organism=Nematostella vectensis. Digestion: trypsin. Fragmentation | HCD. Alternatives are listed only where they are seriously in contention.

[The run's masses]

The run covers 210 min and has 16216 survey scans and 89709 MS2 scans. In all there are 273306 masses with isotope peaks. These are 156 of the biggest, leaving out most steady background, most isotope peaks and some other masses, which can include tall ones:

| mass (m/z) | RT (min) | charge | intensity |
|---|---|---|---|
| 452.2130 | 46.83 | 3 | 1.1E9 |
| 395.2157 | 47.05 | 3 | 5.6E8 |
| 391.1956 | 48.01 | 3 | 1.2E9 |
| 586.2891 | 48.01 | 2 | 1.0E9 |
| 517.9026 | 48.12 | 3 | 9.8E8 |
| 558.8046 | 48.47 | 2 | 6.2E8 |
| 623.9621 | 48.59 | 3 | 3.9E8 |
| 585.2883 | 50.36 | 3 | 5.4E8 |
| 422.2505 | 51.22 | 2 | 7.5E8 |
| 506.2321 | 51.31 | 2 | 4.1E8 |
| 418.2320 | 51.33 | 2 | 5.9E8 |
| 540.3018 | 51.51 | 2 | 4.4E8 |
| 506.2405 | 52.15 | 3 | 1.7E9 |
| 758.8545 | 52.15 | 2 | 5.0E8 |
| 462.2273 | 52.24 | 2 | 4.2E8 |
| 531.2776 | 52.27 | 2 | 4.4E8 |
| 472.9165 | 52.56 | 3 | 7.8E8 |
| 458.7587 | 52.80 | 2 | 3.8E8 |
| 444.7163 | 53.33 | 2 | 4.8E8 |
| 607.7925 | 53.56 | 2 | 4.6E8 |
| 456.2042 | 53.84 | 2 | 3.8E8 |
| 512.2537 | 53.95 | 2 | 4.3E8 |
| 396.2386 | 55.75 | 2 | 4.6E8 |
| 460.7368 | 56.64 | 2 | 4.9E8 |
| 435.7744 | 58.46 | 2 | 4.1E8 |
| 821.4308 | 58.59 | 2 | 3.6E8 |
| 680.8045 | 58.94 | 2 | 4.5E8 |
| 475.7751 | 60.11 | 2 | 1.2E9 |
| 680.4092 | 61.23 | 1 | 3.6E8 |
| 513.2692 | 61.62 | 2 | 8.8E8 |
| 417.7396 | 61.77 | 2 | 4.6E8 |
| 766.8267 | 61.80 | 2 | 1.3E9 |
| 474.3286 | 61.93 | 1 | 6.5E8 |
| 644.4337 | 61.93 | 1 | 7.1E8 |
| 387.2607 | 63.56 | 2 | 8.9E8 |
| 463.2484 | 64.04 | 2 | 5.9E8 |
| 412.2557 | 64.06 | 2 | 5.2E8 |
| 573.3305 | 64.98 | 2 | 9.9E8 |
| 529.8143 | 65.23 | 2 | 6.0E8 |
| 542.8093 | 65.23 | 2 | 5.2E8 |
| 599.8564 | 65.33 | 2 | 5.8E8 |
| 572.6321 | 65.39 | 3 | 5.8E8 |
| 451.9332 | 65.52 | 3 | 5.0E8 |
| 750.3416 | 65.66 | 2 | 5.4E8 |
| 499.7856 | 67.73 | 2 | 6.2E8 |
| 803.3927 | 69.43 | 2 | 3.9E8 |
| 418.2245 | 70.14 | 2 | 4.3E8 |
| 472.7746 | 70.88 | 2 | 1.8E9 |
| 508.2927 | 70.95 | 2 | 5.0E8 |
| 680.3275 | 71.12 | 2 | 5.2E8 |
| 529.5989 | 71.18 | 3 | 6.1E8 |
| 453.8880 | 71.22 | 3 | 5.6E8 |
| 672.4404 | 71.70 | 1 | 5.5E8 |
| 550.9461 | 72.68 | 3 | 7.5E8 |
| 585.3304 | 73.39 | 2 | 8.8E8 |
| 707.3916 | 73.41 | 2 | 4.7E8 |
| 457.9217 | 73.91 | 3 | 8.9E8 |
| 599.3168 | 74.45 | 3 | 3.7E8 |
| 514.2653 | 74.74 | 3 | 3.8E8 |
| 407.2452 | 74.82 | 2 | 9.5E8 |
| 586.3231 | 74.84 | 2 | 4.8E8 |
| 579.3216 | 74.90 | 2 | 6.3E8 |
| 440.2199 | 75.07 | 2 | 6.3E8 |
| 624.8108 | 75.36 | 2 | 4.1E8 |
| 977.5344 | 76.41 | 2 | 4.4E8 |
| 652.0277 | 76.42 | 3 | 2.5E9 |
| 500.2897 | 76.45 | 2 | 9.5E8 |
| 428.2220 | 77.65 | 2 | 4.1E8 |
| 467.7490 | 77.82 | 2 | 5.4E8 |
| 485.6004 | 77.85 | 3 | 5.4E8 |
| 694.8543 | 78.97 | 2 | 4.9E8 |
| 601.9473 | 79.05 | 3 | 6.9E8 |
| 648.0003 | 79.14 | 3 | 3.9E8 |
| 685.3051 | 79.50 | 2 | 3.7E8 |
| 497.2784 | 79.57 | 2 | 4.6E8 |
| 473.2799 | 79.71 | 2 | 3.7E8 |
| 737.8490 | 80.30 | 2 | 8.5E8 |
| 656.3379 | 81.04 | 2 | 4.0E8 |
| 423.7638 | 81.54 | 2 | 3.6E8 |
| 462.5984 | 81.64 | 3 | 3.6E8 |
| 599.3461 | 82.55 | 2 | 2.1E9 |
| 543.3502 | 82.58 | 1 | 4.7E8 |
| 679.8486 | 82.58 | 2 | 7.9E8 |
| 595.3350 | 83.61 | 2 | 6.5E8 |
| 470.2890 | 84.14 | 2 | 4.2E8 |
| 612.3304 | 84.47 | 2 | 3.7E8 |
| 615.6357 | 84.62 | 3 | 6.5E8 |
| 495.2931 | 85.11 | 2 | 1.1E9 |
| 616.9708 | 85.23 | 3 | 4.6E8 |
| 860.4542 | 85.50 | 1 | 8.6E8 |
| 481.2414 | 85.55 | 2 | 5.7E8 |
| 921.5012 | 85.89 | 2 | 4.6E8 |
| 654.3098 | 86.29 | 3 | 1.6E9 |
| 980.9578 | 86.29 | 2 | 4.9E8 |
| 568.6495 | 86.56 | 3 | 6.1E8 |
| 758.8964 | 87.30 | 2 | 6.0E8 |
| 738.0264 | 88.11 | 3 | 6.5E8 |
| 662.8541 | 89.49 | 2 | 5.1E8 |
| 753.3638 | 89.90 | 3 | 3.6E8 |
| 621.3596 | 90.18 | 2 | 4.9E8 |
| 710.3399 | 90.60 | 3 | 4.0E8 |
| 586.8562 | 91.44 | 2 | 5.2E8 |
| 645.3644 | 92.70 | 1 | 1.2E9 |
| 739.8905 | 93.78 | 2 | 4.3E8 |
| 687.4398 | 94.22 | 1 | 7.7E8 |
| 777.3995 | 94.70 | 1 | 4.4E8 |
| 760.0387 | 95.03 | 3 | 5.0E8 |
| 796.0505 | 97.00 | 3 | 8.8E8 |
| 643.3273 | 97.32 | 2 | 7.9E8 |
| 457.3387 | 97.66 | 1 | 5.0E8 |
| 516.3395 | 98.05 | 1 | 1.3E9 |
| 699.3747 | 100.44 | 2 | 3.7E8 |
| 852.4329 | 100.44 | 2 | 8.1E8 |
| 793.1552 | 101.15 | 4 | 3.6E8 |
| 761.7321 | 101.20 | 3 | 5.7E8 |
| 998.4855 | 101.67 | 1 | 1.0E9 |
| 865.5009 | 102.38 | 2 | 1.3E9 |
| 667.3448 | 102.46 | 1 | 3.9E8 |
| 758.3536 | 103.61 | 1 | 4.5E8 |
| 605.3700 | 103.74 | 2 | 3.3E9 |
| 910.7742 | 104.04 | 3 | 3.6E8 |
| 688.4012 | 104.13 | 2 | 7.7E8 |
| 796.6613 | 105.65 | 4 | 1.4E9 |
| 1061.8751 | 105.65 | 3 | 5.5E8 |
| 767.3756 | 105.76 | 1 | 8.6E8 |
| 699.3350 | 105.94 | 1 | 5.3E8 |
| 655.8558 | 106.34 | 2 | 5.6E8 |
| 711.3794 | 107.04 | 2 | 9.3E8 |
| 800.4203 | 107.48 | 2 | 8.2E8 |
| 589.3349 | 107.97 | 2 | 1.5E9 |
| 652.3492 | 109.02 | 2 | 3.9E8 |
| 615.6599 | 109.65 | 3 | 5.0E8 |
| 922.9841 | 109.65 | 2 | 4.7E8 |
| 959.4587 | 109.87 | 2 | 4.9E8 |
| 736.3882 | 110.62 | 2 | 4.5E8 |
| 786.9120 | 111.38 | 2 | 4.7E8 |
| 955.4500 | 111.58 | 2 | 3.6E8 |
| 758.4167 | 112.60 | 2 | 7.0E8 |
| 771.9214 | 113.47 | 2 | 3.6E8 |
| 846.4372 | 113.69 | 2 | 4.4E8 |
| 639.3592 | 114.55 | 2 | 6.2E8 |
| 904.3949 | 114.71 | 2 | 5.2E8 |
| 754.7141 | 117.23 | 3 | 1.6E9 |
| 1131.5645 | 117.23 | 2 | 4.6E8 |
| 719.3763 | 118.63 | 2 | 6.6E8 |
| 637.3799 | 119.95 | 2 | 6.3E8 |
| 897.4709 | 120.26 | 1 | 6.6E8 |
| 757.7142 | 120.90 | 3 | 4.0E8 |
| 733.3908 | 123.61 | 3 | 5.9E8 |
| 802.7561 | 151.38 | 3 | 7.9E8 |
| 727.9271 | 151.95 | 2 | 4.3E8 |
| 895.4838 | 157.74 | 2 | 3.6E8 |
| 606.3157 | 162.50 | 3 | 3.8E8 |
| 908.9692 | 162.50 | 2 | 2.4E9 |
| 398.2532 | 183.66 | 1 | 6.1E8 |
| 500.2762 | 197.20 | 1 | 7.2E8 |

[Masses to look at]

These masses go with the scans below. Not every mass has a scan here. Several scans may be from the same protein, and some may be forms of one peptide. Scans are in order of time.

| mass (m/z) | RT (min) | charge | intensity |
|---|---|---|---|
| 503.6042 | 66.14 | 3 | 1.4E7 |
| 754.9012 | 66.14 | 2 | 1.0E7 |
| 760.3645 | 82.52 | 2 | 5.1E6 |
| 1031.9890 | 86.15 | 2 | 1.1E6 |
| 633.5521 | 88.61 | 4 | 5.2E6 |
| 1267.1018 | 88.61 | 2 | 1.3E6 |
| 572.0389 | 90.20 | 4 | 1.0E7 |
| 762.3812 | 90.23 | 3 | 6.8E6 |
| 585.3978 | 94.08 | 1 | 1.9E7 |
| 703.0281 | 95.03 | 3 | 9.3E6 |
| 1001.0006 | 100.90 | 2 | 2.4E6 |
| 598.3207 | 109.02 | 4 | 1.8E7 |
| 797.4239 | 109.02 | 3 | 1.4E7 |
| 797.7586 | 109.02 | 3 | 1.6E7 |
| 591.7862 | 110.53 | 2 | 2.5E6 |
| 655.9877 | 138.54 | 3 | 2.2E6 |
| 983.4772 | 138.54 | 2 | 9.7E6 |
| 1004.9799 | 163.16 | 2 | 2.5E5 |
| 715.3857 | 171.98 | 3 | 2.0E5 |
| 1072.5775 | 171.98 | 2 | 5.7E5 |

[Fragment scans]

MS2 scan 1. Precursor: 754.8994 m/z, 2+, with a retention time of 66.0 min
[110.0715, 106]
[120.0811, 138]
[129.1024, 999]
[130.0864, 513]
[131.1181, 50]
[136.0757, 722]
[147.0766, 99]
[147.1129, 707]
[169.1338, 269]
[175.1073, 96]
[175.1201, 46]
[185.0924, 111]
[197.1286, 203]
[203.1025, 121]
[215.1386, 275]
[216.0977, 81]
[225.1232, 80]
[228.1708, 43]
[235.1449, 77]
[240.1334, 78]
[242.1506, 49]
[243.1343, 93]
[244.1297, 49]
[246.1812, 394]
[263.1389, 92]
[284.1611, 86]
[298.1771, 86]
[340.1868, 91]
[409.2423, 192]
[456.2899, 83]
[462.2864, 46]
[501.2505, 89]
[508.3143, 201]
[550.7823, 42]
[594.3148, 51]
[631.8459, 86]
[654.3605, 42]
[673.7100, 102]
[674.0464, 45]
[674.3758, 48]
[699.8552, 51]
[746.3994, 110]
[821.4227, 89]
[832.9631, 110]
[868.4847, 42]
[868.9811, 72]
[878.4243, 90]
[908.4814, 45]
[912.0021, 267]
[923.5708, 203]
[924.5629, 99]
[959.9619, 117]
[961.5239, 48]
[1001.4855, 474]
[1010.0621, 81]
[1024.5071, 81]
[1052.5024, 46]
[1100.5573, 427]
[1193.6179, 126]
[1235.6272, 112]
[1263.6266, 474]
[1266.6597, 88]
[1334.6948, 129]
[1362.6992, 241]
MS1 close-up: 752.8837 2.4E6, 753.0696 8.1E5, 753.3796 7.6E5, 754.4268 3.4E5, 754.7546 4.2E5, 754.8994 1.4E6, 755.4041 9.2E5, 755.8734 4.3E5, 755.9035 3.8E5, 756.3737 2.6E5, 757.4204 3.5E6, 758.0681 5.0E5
Proposed sequence: TTLGIDREDVYVK
Conf.: 0.99
Marked peaks:
y1-18 129.10
y1-17 130.09
immonium Y 136.08
y1 147.11
a2 175.11
b2-18 185.09
int. TL-18 197.13
b2 203.10
int. TL 215.14
y2-18 228.17
int. VY-28 235.14
y2 246.18
int. VY 263.14
b3-18 298.18
y3 409.24
b9^2 501.25
y4 508.31
b10^2 550.78
precursor-17^2 746.40
y7 908.48
b9 1001.49
b10 1100.56
y10 1193.62
a11 1235.63
b11 1263.63
a12 1334.69
b12 1362.70

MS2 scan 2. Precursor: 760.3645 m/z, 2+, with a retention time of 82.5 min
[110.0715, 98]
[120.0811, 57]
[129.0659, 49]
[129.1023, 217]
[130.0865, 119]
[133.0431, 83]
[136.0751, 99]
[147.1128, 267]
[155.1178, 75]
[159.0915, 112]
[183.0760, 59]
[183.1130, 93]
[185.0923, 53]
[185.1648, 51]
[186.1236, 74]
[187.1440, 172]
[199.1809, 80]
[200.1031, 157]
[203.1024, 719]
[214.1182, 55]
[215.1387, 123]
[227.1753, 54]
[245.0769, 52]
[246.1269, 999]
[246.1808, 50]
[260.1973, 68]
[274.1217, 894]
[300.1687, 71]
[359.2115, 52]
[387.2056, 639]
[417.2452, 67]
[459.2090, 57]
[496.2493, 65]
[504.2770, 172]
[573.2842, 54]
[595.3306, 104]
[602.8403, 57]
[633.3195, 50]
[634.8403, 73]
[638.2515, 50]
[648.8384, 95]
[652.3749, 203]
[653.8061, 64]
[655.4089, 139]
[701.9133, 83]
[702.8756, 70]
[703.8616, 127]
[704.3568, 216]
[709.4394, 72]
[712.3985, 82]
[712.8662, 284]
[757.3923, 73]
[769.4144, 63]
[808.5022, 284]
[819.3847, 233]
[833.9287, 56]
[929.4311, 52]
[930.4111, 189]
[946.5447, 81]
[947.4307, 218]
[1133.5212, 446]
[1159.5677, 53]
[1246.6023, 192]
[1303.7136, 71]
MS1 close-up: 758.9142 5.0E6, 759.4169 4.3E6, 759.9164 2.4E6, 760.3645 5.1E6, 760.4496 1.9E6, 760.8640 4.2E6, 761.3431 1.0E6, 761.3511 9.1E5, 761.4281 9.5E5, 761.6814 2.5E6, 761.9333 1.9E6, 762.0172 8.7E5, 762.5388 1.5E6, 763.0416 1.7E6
Proposed sequence: C[Carbamidomethyl]LLWQDAESGNVK
Conf.: 0.99
Marked peaks:
y1-18 129.10
y1-17 130.09
a1 133.04
y1 147.11
immonium W 159.09
int. NV-28 186.12
int. LL-28 199.18
int. NV 214.12
int. LL 227.18
a2 246.13
y2 246.18
b2 274.12
int. LW 300.17
a3 359.21
b3 387.21
y4 417.25
y5 504.28
b4 573.28
y6 633.32
y7 704.36
y8 819.38
y9-18 929.43
y9-17 930.41
y10 1133.52
y11 1246.60

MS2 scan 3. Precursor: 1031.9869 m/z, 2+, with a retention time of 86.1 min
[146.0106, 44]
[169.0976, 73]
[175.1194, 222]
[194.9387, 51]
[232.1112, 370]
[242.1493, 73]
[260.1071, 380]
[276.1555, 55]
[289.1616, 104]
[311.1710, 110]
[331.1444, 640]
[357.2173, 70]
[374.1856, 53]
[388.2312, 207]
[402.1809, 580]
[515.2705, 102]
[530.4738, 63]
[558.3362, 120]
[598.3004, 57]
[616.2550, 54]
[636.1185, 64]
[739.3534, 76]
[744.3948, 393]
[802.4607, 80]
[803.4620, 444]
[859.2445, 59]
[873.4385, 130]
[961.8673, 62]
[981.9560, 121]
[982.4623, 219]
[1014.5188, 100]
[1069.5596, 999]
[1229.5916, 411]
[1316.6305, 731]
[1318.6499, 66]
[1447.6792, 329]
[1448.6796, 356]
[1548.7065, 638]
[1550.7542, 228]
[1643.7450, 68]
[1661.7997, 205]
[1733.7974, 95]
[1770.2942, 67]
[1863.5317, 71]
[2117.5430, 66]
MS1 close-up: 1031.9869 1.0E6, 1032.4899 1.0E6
Proposed sequence: C[Carbamidomethyl]VAALTMSC[Carbamidomethyl]PVEGEAVVNR
Conf.: 0.99
Marked peaks:
y1 175.12
a2 232.11
int. VAA 242.15
b2 260.11
y2 289.16
b3 331.14
a4 374.19
y3 388.23
b4 402.18
b5 515.27
y5 558.34
b6-18 598.30
y7 744.39
y8 873.44
y10 1069.56
y11 1229.59
y12 1316.63
y13 1447.68
y13 iso1 1448.68
y14 1548.71
y15 1661.80

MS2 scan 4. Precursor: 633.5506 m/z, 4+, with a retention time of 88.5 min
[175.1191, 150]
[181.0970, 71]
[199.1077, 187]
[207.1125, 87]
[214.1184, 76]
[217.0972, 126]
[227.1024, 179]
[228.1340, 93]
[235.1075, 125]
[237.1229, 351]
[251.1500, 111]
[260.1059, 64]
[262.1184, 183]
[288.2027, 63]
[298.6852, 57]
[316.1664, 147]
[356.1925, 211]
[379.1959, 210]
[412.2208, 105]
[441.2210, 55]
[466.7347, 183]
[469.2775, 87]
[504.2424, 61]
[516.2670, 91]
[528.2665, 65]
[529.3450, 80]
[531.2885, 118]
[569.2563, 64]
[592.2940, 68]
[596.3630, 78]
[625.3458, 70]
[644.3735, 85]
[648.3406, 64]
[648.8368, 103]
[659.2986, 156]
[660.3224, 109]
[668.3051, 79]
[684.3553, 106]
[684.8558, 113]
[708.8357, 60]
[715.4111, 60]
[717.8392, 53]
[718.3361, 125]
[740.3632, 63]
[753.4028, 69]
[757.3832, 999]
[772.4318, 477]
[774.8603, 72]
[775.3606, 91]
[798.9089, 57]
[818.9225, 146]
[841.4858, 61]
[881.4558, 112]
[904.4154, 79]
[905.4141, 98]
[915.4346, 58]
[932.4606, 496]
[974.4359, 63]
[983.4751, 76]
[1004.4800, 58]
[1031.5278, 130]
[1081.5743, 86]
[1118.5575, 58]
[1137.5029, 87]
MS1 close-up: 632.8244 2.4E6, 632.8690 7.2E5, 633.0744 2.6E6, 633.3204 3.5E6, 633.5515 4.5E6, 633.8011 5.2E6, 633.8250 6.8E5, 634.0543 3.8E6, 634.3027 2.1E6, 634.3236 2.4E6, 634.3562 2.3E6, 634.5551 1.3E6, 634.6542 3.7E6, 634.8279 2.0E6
Proposed sequence: DKHMFSIDYPTVNPEPEENLR
Conf.: 0.99
Marked peaks:
y1 175.12
b2-17 227.10
y2 288.20
y6^2 379.20
int. PTVN 412.22
y4 531.29
b9^2 569.26
b5 659.30
b11^2 668.31
b12-18^2 708.84
b12^2 717.84
y6-17 740.36
y6 757.38
b13^2 774.86
b13^2 iso1 775.36
b8 974.44
y8 983.48
b9 1137.50

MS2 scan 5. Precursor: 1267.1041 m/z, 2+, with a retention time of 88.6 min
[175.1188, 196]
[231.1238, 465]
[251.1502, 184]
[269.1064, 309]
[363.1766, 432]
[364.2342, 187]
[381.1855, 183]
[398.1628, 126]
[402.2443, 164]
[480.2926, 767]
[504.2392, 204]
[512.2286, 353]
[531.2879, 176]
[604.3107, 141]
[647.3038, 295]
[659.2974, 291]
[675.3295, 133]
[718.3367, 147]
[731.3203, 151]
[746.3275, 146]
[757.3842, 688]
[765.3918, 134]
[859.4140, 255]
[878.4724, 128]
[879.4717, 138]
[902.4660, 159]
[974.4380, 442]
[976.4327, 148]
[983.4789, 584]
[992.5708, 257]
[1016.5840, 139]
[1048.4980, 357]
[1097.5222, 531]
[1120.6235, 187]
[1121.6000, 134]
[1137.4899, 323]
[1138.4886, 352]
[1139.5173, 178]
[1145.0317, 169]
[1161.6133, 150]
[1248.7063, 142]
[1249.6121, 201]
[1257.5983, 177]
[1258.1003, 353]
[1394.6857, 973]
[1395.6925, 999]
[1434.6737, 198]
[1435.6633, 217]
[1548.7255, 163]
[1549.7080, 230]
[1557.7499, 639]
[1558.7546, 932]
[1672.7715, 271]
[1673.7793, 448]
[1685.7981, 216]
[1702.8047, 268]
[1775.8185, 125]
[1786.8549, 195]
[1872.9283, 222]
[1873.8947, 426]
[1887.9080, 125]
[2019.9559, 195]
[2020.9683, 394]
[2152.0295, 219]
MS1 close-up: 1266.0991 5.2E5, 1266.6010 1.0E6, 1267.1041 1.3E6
Proposed sequence: DKHMFSIDYPTVNPEPEENLR picked at isotope +2
Conf.: 0.99
Marked peaks:
y1 175.12
int. HM 269.11
b3-18 363.18
b3 381.19
y3 402.24
b4 512.23
y4 531.29
b5 659.30
a6 718.34
b6 746.33
y6 757.38
b7 859.41
b8 974.44
y8 983.48
y9 1097.52
b9 1137.49
b9 iso1 1138.49
precursor-17^2 1257.60
precursor-17^2 iso1 1258.10
y12 1394.69
y12 iso1 1395.69
b12 1434.67
b13 1548.73
y13 1557.75
y13 iso1 1558.75
y14 1672.77
y14 iso1 1673.78
y17 2019.96
y17 iso1 2020.97

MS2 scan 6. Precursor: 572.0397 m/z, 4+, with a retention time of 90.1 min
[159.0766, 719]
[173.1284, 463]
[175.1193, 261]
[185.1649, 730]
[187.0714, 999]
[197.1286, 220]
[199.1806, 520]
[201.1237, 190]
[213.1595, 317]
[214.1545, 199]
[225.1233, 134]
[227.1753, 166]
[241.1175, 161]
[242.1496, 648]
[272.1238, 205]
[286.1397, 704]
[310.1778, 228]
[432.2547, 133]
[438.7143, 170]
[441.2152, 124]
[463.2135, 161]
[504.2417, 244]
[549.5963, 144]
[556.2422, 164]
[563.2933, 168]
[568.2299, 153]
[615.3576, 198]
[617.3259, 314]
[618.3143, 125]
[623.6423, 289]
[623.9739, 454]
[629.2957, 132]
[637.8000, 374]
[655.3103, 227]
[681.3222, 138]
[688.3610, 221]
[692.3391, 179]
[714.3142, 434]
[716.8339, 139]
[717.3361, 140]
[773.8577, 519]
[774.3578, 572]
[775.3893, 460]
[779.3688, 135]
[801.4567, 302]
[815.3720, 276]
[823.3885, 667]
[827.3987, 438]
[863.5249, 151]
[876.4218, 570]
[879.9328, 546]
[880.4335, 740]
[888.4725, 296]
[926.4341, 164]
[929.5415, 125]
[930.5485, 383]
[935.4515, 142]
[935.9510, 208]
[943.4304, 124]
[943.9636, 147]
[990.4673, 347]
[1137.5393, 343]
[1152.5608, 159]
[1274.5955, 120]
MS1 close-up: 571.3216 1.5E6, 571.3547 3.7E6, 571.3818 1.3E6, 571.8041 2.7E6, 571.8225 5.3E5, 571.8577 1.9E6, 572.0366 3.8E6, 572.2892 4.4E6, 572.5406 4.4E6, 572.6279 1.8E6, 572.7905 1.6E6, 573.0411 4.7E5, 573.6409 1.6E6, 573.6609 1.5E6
Proposed sequence: DAVLQIVNSAHFNPSEMKER
Conf.: 0.99
Marked peaks:
a2 159.08
y1 175.12
b2 187.07
b3 286.14
y3 432.25
y7^2 438.71
y4 563.29
y10^2 637.80
y5 692.34
y12^2 716.83
y12^2 iso1 717.34
y13^2 773.86
y13^2 iso1 774.36
y6 779.37
y14^2 823.39
y7 876.42
y15^2 879.93
y15^2 iso1 880.43
y16-17^2 935.45
y16-17^2 iso1 935.95
y16^2 943.96
y8 990.47
y9 1137.54
y10 1274.60

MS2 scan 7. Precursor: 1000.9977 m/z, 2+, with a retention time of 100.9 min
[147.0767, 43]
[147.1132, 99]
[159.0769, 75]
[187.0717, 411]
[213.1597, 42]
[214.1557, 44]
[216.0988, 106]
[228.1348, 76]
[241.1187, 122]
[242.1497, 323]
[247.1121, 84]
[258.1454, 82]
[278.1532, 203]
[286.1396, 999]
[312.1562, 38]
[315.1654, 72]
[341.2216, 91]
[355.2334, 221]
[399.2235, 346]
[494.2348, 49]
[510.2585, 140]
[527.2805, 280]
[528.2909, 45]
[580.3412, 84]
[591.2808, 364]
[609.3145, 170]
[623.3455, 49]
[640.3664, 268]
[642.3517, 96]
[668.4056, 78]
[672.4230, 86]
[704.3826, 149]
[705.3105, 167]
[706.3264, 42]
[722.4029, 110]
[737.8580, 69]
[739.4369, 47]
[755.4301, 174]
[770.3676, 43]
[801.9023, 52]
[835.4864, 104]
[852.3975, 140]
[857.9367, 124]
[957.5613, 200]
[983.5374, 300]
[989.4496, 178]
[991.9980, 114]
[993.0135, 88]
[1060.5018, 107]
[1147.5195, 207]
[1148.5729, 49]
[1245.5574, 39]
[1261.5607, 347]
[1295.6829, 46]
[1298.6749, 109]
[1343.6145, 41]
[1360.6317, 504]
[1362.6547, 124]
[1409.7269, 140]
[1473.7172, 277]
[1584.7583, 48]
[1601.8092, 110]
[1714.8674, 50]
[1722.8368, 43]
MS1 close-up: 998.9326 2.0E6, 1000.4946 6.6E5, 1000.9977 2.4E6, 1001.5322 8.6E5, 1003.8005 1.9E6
Proposed sequence: DAVLQIVNSAHFNPSEMK picked at isotope +1
Conf.: 0.99
Marked peaks:
y1 147.11
a2 159.08
b2 187.07
int. VL 213.16
int. LQ-28 214.16
int. LQ 242.15
a3 258.15
y2 278.15
b3 286.14
int. LQI 355.23
b4 399.22
y4 494.23
b5-17 510.26
b5 527.28
y5 591.28
b6-17 623.35
b6 640.37
b7-17 722.40
b7 739.44
y7 852.40
y15^2 857.94
y8 989.45
precursor-17^2 992.00
y9 1060.50
y10 1147.52
y11 1261.56
b12 1295.68
y12-17 1343.61
y12 1360.63
b13 1409.73
y13 1473.72
y14-17 1584.76
y15 1714.87
b16 1722.84

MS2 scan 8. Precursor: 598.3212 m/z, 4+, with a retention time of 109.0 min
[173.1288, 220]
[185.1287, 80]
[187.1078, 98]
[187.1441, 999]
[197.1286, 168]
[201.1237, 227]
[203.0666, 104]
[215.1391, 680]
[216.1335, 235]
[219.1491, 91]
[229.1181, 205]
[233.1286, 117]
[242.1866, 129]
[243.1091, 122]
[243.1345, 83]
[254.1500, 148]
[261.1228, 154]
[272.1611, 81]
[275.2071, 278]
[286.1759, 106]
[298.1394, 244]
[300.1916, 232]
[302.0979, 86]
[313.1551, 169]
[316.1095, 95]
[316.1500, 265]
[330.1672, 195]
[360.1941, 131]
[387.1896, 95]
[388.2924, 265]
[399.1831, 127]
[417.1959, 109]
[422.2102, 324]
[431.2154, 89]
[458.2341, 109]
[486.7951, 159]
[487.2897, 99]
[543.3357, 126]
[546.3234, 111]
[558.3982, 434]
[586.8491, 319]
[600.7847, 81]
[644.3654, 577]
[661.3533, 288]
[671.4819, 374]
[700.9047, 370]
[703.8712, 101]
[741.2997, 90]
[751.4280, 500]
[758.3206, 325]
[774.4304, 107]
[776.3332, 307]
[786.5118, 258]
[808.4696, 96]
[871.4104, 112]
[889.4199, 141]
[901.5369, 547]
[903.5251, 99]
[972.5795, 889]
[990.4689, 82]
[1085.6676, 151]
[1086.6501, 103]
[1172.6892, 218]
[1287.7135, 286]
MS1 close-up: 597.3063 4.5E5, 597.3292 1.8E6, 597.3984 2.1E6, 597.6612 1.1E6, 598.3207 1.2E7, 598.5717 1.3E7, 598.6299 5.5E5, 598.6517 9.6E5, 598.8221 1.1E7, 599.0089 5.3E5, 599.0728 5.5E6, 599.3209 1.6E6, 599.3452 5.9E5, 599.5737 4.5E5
Proposed sequence: SKNQC[Carbamidomethyl]GTITLDSLADDLGILKK
Conf.: 0.99
Marked peaks:
int. SL-28 173.13
int. LA 185.13
int. TI-28 187.14
int. TI-18 197.13
int. SL 201.12
int. DS 203.07
int. TI 215.14
b2 216.13
int. LD 229.12
int. LK 242.19
int. NQ 243.11
int. GTI-18 254.15
int. GTI 272.16
y2 275.21
int. LDS-18 298.14
int. ADD 302.10
b3-17 313.16
int. LDS 316.15
int. TLD 330.17
int. DSLA 387.19
y3 388.29
int. TLDS 417.20
b4 458.23
y9^2 486.80
y10^2 543.34
y5 558.40
y11^2 586.85
b11-18^2 600.78
y12^2 644.37
y6 671.48
y13^2 700.90
y14^2 751.43
b7-18 758.32
b7 776.33
y7 786.51
b8-18 871.41
b8 889.42
y8 901.54
y9 972.58
b9 990.47
y10 1085.67
y11 1172.69
y12 1287.71

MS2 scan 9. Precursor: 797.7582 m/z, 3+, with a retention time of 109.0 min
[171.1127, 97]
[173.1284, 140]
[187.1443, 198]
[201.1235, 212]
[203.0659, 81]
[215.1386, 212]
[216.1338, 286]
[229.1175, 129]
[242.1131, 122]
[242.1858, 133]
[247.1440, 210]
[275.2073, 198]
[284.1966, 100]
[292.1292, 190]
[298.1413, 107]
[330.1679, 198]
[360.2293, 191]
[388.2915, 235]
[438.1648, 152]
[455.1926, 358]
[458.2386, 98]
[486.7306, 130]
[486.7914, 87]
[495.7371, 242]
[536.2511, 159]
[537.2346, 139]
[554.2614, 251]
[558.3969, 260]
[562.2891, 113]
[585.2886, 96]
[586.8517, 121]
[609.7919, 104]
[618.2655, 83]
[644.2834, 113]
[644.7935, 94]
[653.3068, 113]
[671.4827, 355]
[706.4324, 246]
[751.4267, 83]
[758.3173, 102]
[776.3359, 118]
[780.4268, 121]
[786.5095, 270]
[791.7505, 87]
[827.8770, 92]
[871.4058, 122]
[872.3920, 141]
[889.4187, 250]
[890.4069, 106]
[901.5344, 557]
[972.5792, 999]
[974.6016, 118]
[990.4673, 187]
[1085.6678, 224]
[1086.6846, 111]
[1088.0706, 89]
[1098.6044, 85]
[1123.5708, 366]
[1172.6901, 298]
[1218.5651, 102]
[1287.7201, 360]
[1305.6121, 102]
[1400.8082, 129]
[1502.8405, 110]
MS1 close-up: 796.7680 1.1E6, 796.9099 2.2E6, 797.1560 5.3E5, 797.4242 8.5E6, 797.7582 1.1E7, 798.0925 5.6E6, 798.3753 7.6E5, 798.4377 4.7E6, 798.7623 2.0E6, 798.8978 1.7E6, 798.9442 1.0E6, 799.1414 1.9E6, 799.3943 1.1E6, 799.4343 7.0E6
Proposed sequence: SKNQC[Carbamidomethyl]GTITLDSLADDLGILKK picked at isotope +1
Conf.: 0.99
Marked peaks:
int. LG 171.11
int. SL-28 173.13
int. TI-28 187.14
int. SL 201.12
int. DS 203.07
int. TI 215.14
b2 216.13
int. LD 229.12
int. LK 242.19
y2 275.21
int. LGI 284.20
int. TLD 330.17
y3 388.29
b4 458.24
b9-18^2 486.73
y9^2 486.79
b9^2 495.74
y5 558.40
y11^2 586.85
b11^2 609.79
b5 618.27
b12-17^2 644.79
b12^2 653.31
y6 671.48
y14^2 751.43
b7-18 758.32
b7 776.34
y7 786.51
precursor-17^3 791.75
b8-18 871.41
b8-17 872.39
b8 889.42
y8 901.53
y9 972.58
b9 990.47
y10 1085.67
y20^2 1088.07
y11 1172.69
b11 1218.57
y12 1287.72
b12 1305.61
y13 1400.81

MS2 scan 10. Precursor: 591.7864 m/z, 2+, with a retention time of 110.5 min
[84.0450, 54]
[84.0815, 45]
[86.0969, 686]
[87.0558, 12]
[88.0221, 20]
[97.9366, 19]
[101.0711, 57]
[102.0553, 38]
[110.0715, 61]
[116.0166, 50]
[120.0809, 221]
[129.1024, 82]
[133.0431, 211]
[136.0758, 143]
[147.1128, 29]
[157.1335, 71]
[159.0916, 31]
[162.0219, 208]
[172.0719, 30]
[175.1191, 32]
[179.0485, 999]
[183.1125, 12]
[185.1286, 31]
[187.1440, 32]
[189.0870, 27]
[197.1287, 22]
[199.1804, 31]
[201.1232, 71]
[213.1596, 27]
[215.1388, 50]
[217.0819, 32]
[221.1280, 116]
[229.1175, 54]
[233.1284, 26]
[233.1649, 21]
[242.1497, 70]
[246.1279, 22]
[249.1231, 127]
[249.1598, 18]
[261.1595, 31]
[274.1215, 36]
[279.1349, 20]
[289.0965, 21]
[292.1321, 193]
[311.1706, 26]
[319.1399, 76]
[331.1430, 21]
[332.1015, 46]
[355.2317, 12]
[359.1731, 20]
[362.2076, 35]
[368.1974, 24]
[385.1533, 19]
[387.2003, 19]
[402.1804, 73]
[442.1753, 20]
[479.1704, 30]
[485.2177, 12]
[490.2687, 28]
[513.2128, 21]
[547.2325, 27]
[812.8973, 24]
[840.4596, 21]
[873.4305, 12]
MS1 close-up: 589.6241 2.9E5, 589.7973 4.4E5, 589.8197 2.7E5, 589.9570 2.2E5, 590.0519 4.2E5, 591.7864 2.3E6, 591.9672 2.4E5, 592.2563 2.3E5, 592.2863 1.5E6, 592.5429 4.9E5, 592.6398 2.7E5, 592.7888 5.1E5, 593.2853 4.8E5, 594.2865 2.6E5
Proposed sequence: TFIQC[Carbamidomethyl]IGAIC[Carbamidomethyl]
Conf.: 0.99
Marked peaks:
immonium Q-17 84.05
immonium L/I 86.10
immonium Q 101.07
immonium F 120.08
immonium C(cam) 133.04
int. AI-28 157.13
y1 179.05
int. AI 185.13
a2 221.13
int. FI-28 233.16
int. IQ 242.15
b2 249.12
int. FI 261.16
y2-18 274.12
int. QC[Carbamidomethyl] 289.10
y2 292.13
int. C[Carbamidomethyl]IG 331.14
int. IGAI 355.23
b3 362.21
y4-18 402.18
b4 490.27
b8-18 873.43

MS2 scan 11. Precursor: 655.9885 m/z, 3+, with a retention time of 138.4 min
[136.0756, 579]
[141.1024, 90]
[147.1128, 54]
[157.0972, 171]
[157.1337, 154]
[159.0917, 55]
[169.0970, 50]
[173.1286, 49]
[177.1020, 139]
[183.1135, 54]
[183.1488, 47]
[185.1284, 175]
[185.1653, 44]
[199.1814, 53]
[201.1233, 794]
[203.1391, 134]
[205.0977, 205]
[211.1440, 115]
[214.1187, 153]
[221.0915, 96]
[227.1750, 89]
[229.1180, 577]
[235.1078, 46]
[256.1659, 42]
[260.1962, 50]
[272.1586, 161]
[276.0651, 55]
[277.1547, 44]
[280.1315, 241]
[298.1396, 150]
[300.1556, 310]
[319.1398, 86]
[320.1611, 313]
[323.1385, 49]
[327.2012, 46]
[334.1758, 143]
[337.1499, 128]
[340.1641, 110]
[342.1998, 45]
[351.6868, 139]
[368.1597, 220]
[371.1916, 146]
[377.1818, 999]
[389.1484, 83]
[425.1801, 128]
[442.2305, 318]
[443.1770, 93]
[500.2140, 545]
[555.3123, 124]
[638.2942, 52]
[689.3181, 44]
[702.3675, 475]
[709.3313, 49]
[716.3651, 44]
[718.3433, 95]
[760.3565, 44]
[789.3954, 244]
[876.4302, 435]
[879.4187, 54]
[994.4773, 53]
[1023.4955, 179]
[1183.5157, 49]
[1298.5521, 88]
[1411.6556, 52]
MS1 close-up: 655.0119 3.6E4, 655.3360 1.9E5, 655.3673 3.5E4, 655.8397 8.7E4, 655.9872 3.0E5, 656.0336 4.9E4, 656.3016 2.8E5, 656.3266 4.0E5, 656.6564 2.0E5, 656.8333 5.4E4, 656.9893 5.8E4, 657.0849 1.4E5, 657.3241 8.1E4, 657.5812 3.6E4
Proposed sequence: DLAAAILDC[Carbamidomethyl]FSSPSEEIK
Conf.: 0.99
Marked peaks:
y1 147.11
a2 201.12
int. AAA 214.12
b2 229.12
int. LAA 256.17
y2 260.20
a3 272.16
b3 300.16
int. LAAA 327.20
int. ILD 342.20
y6^2 351.69
b4 371.19
int. LDC[Carbamidomethyl] 389.15
b5 442.23
int. PSEE 443.18
b6 555.31
y6 702.37
y7 789.40
y8 876.43
y9 1023.50
y10 1183.52
y11 1298.55

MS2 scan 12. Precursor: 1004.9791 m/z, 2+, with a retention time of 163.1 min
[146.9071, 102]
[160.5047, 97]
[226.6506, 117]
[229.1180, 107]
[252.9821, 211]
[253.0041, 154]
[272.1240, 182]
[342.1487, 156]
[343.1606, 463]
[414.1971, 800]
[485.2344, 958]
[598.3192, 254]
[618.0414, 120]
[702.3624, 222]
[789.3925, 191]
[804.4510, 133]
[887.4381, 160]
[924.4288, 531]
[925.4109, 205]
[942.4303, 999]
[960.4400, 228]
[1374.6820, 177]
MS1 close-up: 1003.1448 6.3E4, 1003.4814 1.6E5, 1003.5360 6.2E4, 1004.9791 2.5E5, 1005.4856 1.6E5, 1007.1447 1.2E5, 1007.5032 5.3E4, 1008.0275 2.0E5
Proposed sequence: [Carbamyl]-DLAAAILDC[Carbamidomethyl]FSSPSEEIK
Conf.: 0.40
Other possibilities: anything else, 0.60
Marked peaks:
int. LD 229.12
b2 272.12
b3 343.16
b4 414.20
b5 485.23
b6 598.32
y6 702.36
y7 789.39

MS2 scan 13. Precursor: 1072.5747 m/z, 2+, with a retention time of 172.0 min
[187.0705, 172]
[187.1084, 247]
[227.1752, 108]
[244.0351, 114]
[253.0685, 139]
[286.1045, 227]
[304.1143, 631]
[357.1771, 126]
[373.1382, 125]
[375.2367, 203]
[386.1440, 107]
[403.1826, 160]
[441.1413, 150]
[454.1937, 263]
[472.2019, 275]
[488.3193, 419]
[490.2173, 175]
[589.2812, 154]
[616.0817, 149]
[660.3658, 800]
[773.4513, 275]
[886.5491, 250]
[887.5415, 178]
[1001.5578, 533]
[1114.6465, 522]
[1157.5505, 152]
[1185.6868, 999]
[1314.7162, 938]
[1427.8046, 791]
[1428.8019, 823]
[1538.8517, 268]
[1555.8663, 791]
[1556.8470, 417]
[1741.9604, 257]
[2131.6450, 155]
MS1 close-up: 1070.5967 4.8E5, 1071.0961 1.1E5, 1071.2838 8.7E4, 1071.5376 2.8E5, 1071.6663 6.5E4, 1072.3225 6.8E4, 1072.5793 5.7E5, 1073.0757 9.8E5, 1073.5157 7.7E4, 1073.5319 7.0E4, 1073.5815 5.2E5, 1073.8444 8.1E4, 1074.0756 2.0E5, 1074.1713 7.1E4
Proposed sequence: STDVSVQLEALDILGDLLSR
Conf.: 0.99
Marked peaks:
int. VS 187.11
int. IL 227.18
b3-18 286.10
b3 304.11
y3 375.24
b4 403.18
b5-18 472.20
y4 488.32
b5 490.22
b6 589.28
y6 660.37
y7 773.45
y8 886.55
y9 1001.56
y10 1114.65
y11 1185.69
y12 1314.72
y13 1427.80
y13 iso1 1428.80
y14-17 1538.85
y14 1555.87
y16 1741.96

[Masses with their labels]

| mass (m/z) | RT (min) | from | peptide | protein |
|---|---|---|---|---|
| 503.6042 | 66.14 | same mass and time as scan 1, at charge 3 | TTLGIDREDVYVK | Uncharacterized protein (A7SX05) |
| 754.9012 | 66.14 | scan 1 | TTLGIDREDVYVK | Uncharacterized protein (A7SX05) |
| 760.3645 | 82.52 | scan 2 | C[Carbamidomethyl]LLWQDAESGNVK | Uncharacterized protein (A7SX05) |
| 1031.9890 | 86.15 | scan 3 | C[Carbamidomethyl]VAALTMSC[Carbamidomethyl]PVEGEAVVNR | Cullin-associated NEDD8-dissociated protein 1 (A7SR99) |
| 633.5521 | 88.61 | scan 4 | DKHMFSIDYPTVNPEPEENLR | Uncharacterized protein (A7SX05) |
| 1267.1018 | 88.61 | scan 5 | DKHMFSIDYPTVNPEPEENLR picked at isotope +2 | Uncharacterized protein (A7SX05) |
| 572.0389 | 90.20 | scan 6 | DAVLQIVNSAHFNPSEMKER | Uncharacterized protein (A7SX05) |
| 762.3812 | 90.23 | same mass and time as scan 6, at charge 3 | DAVLQIVNSAHFNPSEMKER | Uncharacterized protein (A7SX05) |
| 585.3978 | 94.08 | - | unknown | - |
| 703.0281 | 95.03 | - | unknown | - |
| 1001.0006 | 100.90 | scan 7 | DAVLQIVNSAHFNPSEMK picked at isotope +1 | Uncharacterized protein (A7SX05) |
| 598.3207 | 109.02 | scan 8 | SKNQC[Carbamidomethyl]GTITLDSLADDLGILKK | Uncharacterized protein (A7SX05) |
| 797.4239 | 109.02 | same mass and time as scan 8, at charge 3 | SKNQC[Carbamidomethyl]GTITLDSLADDLGILKK | Uncharacterized protein (A7SX05) |
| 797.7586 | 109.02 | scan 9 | SKNQC[Carbamidomethyl]GTITLDSLADDLGILKK picked at isotope +1 | Uncharacterized protein (A7SX05) |
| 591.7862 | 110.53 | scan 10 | TFIQC[Carbamidomethyl]IGAIC[Carbamidomethyl] | Cullin-associated NEDD8-dissociated protein 1 (A7SR99) |
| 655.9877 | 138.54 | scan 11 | DLAAAILDC[Carbamidomethyl]FSSPSEEIK | Cullin-associated NEDD8-dissociated protein 1 (A7SR99) |
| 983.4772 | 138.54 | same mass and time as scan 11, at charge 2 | DLAAAILDC[Carbamidomethyl]FSSPSEEIK | Cullin-associated NEDD8-dissociated protein 1 (A7SR99) |
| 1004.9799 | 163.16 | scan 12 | [Carbamyl]-DLAAAILDC[Carbamidomethyl]FSSPSEEIK (only a guess) | Cullin-associated NEDD8-dissociated protein 1 (A7SR99), if the peptide is right |
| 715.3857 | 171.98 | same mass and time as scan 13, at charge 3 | STDVSVQLEALDILGDLLSR | Cullin-associated NEDD8-dissociated protein 1 (A7SR99) |
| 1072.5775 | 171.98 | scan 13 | STDVSVQLEALDILGDLLSR | Cullin-associated NEDD8-dissociated protein 1 (A7SR99) |

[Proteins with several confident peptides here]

- Scans 1, 2, 4, 5, 6, 7, 8 and 9: 6 peptides of Uncharacterized protein (NEMVEDRAFT_v1g247874, A7SX05). These scans cover residues 25-44, 53-65, 99-111 and 157-199 of its 271 residues.
- Scans 3, 10, 11 and 13: 4 peptides of Cullin-associated NEDD8-dissociated protein 1 (NEMVEDRAFT_v1g128552, A7SR99). These scans cover residues 143-162, 236-245, 808-826 and 862-879 of its 924 residues. Scan 12 may belong here too.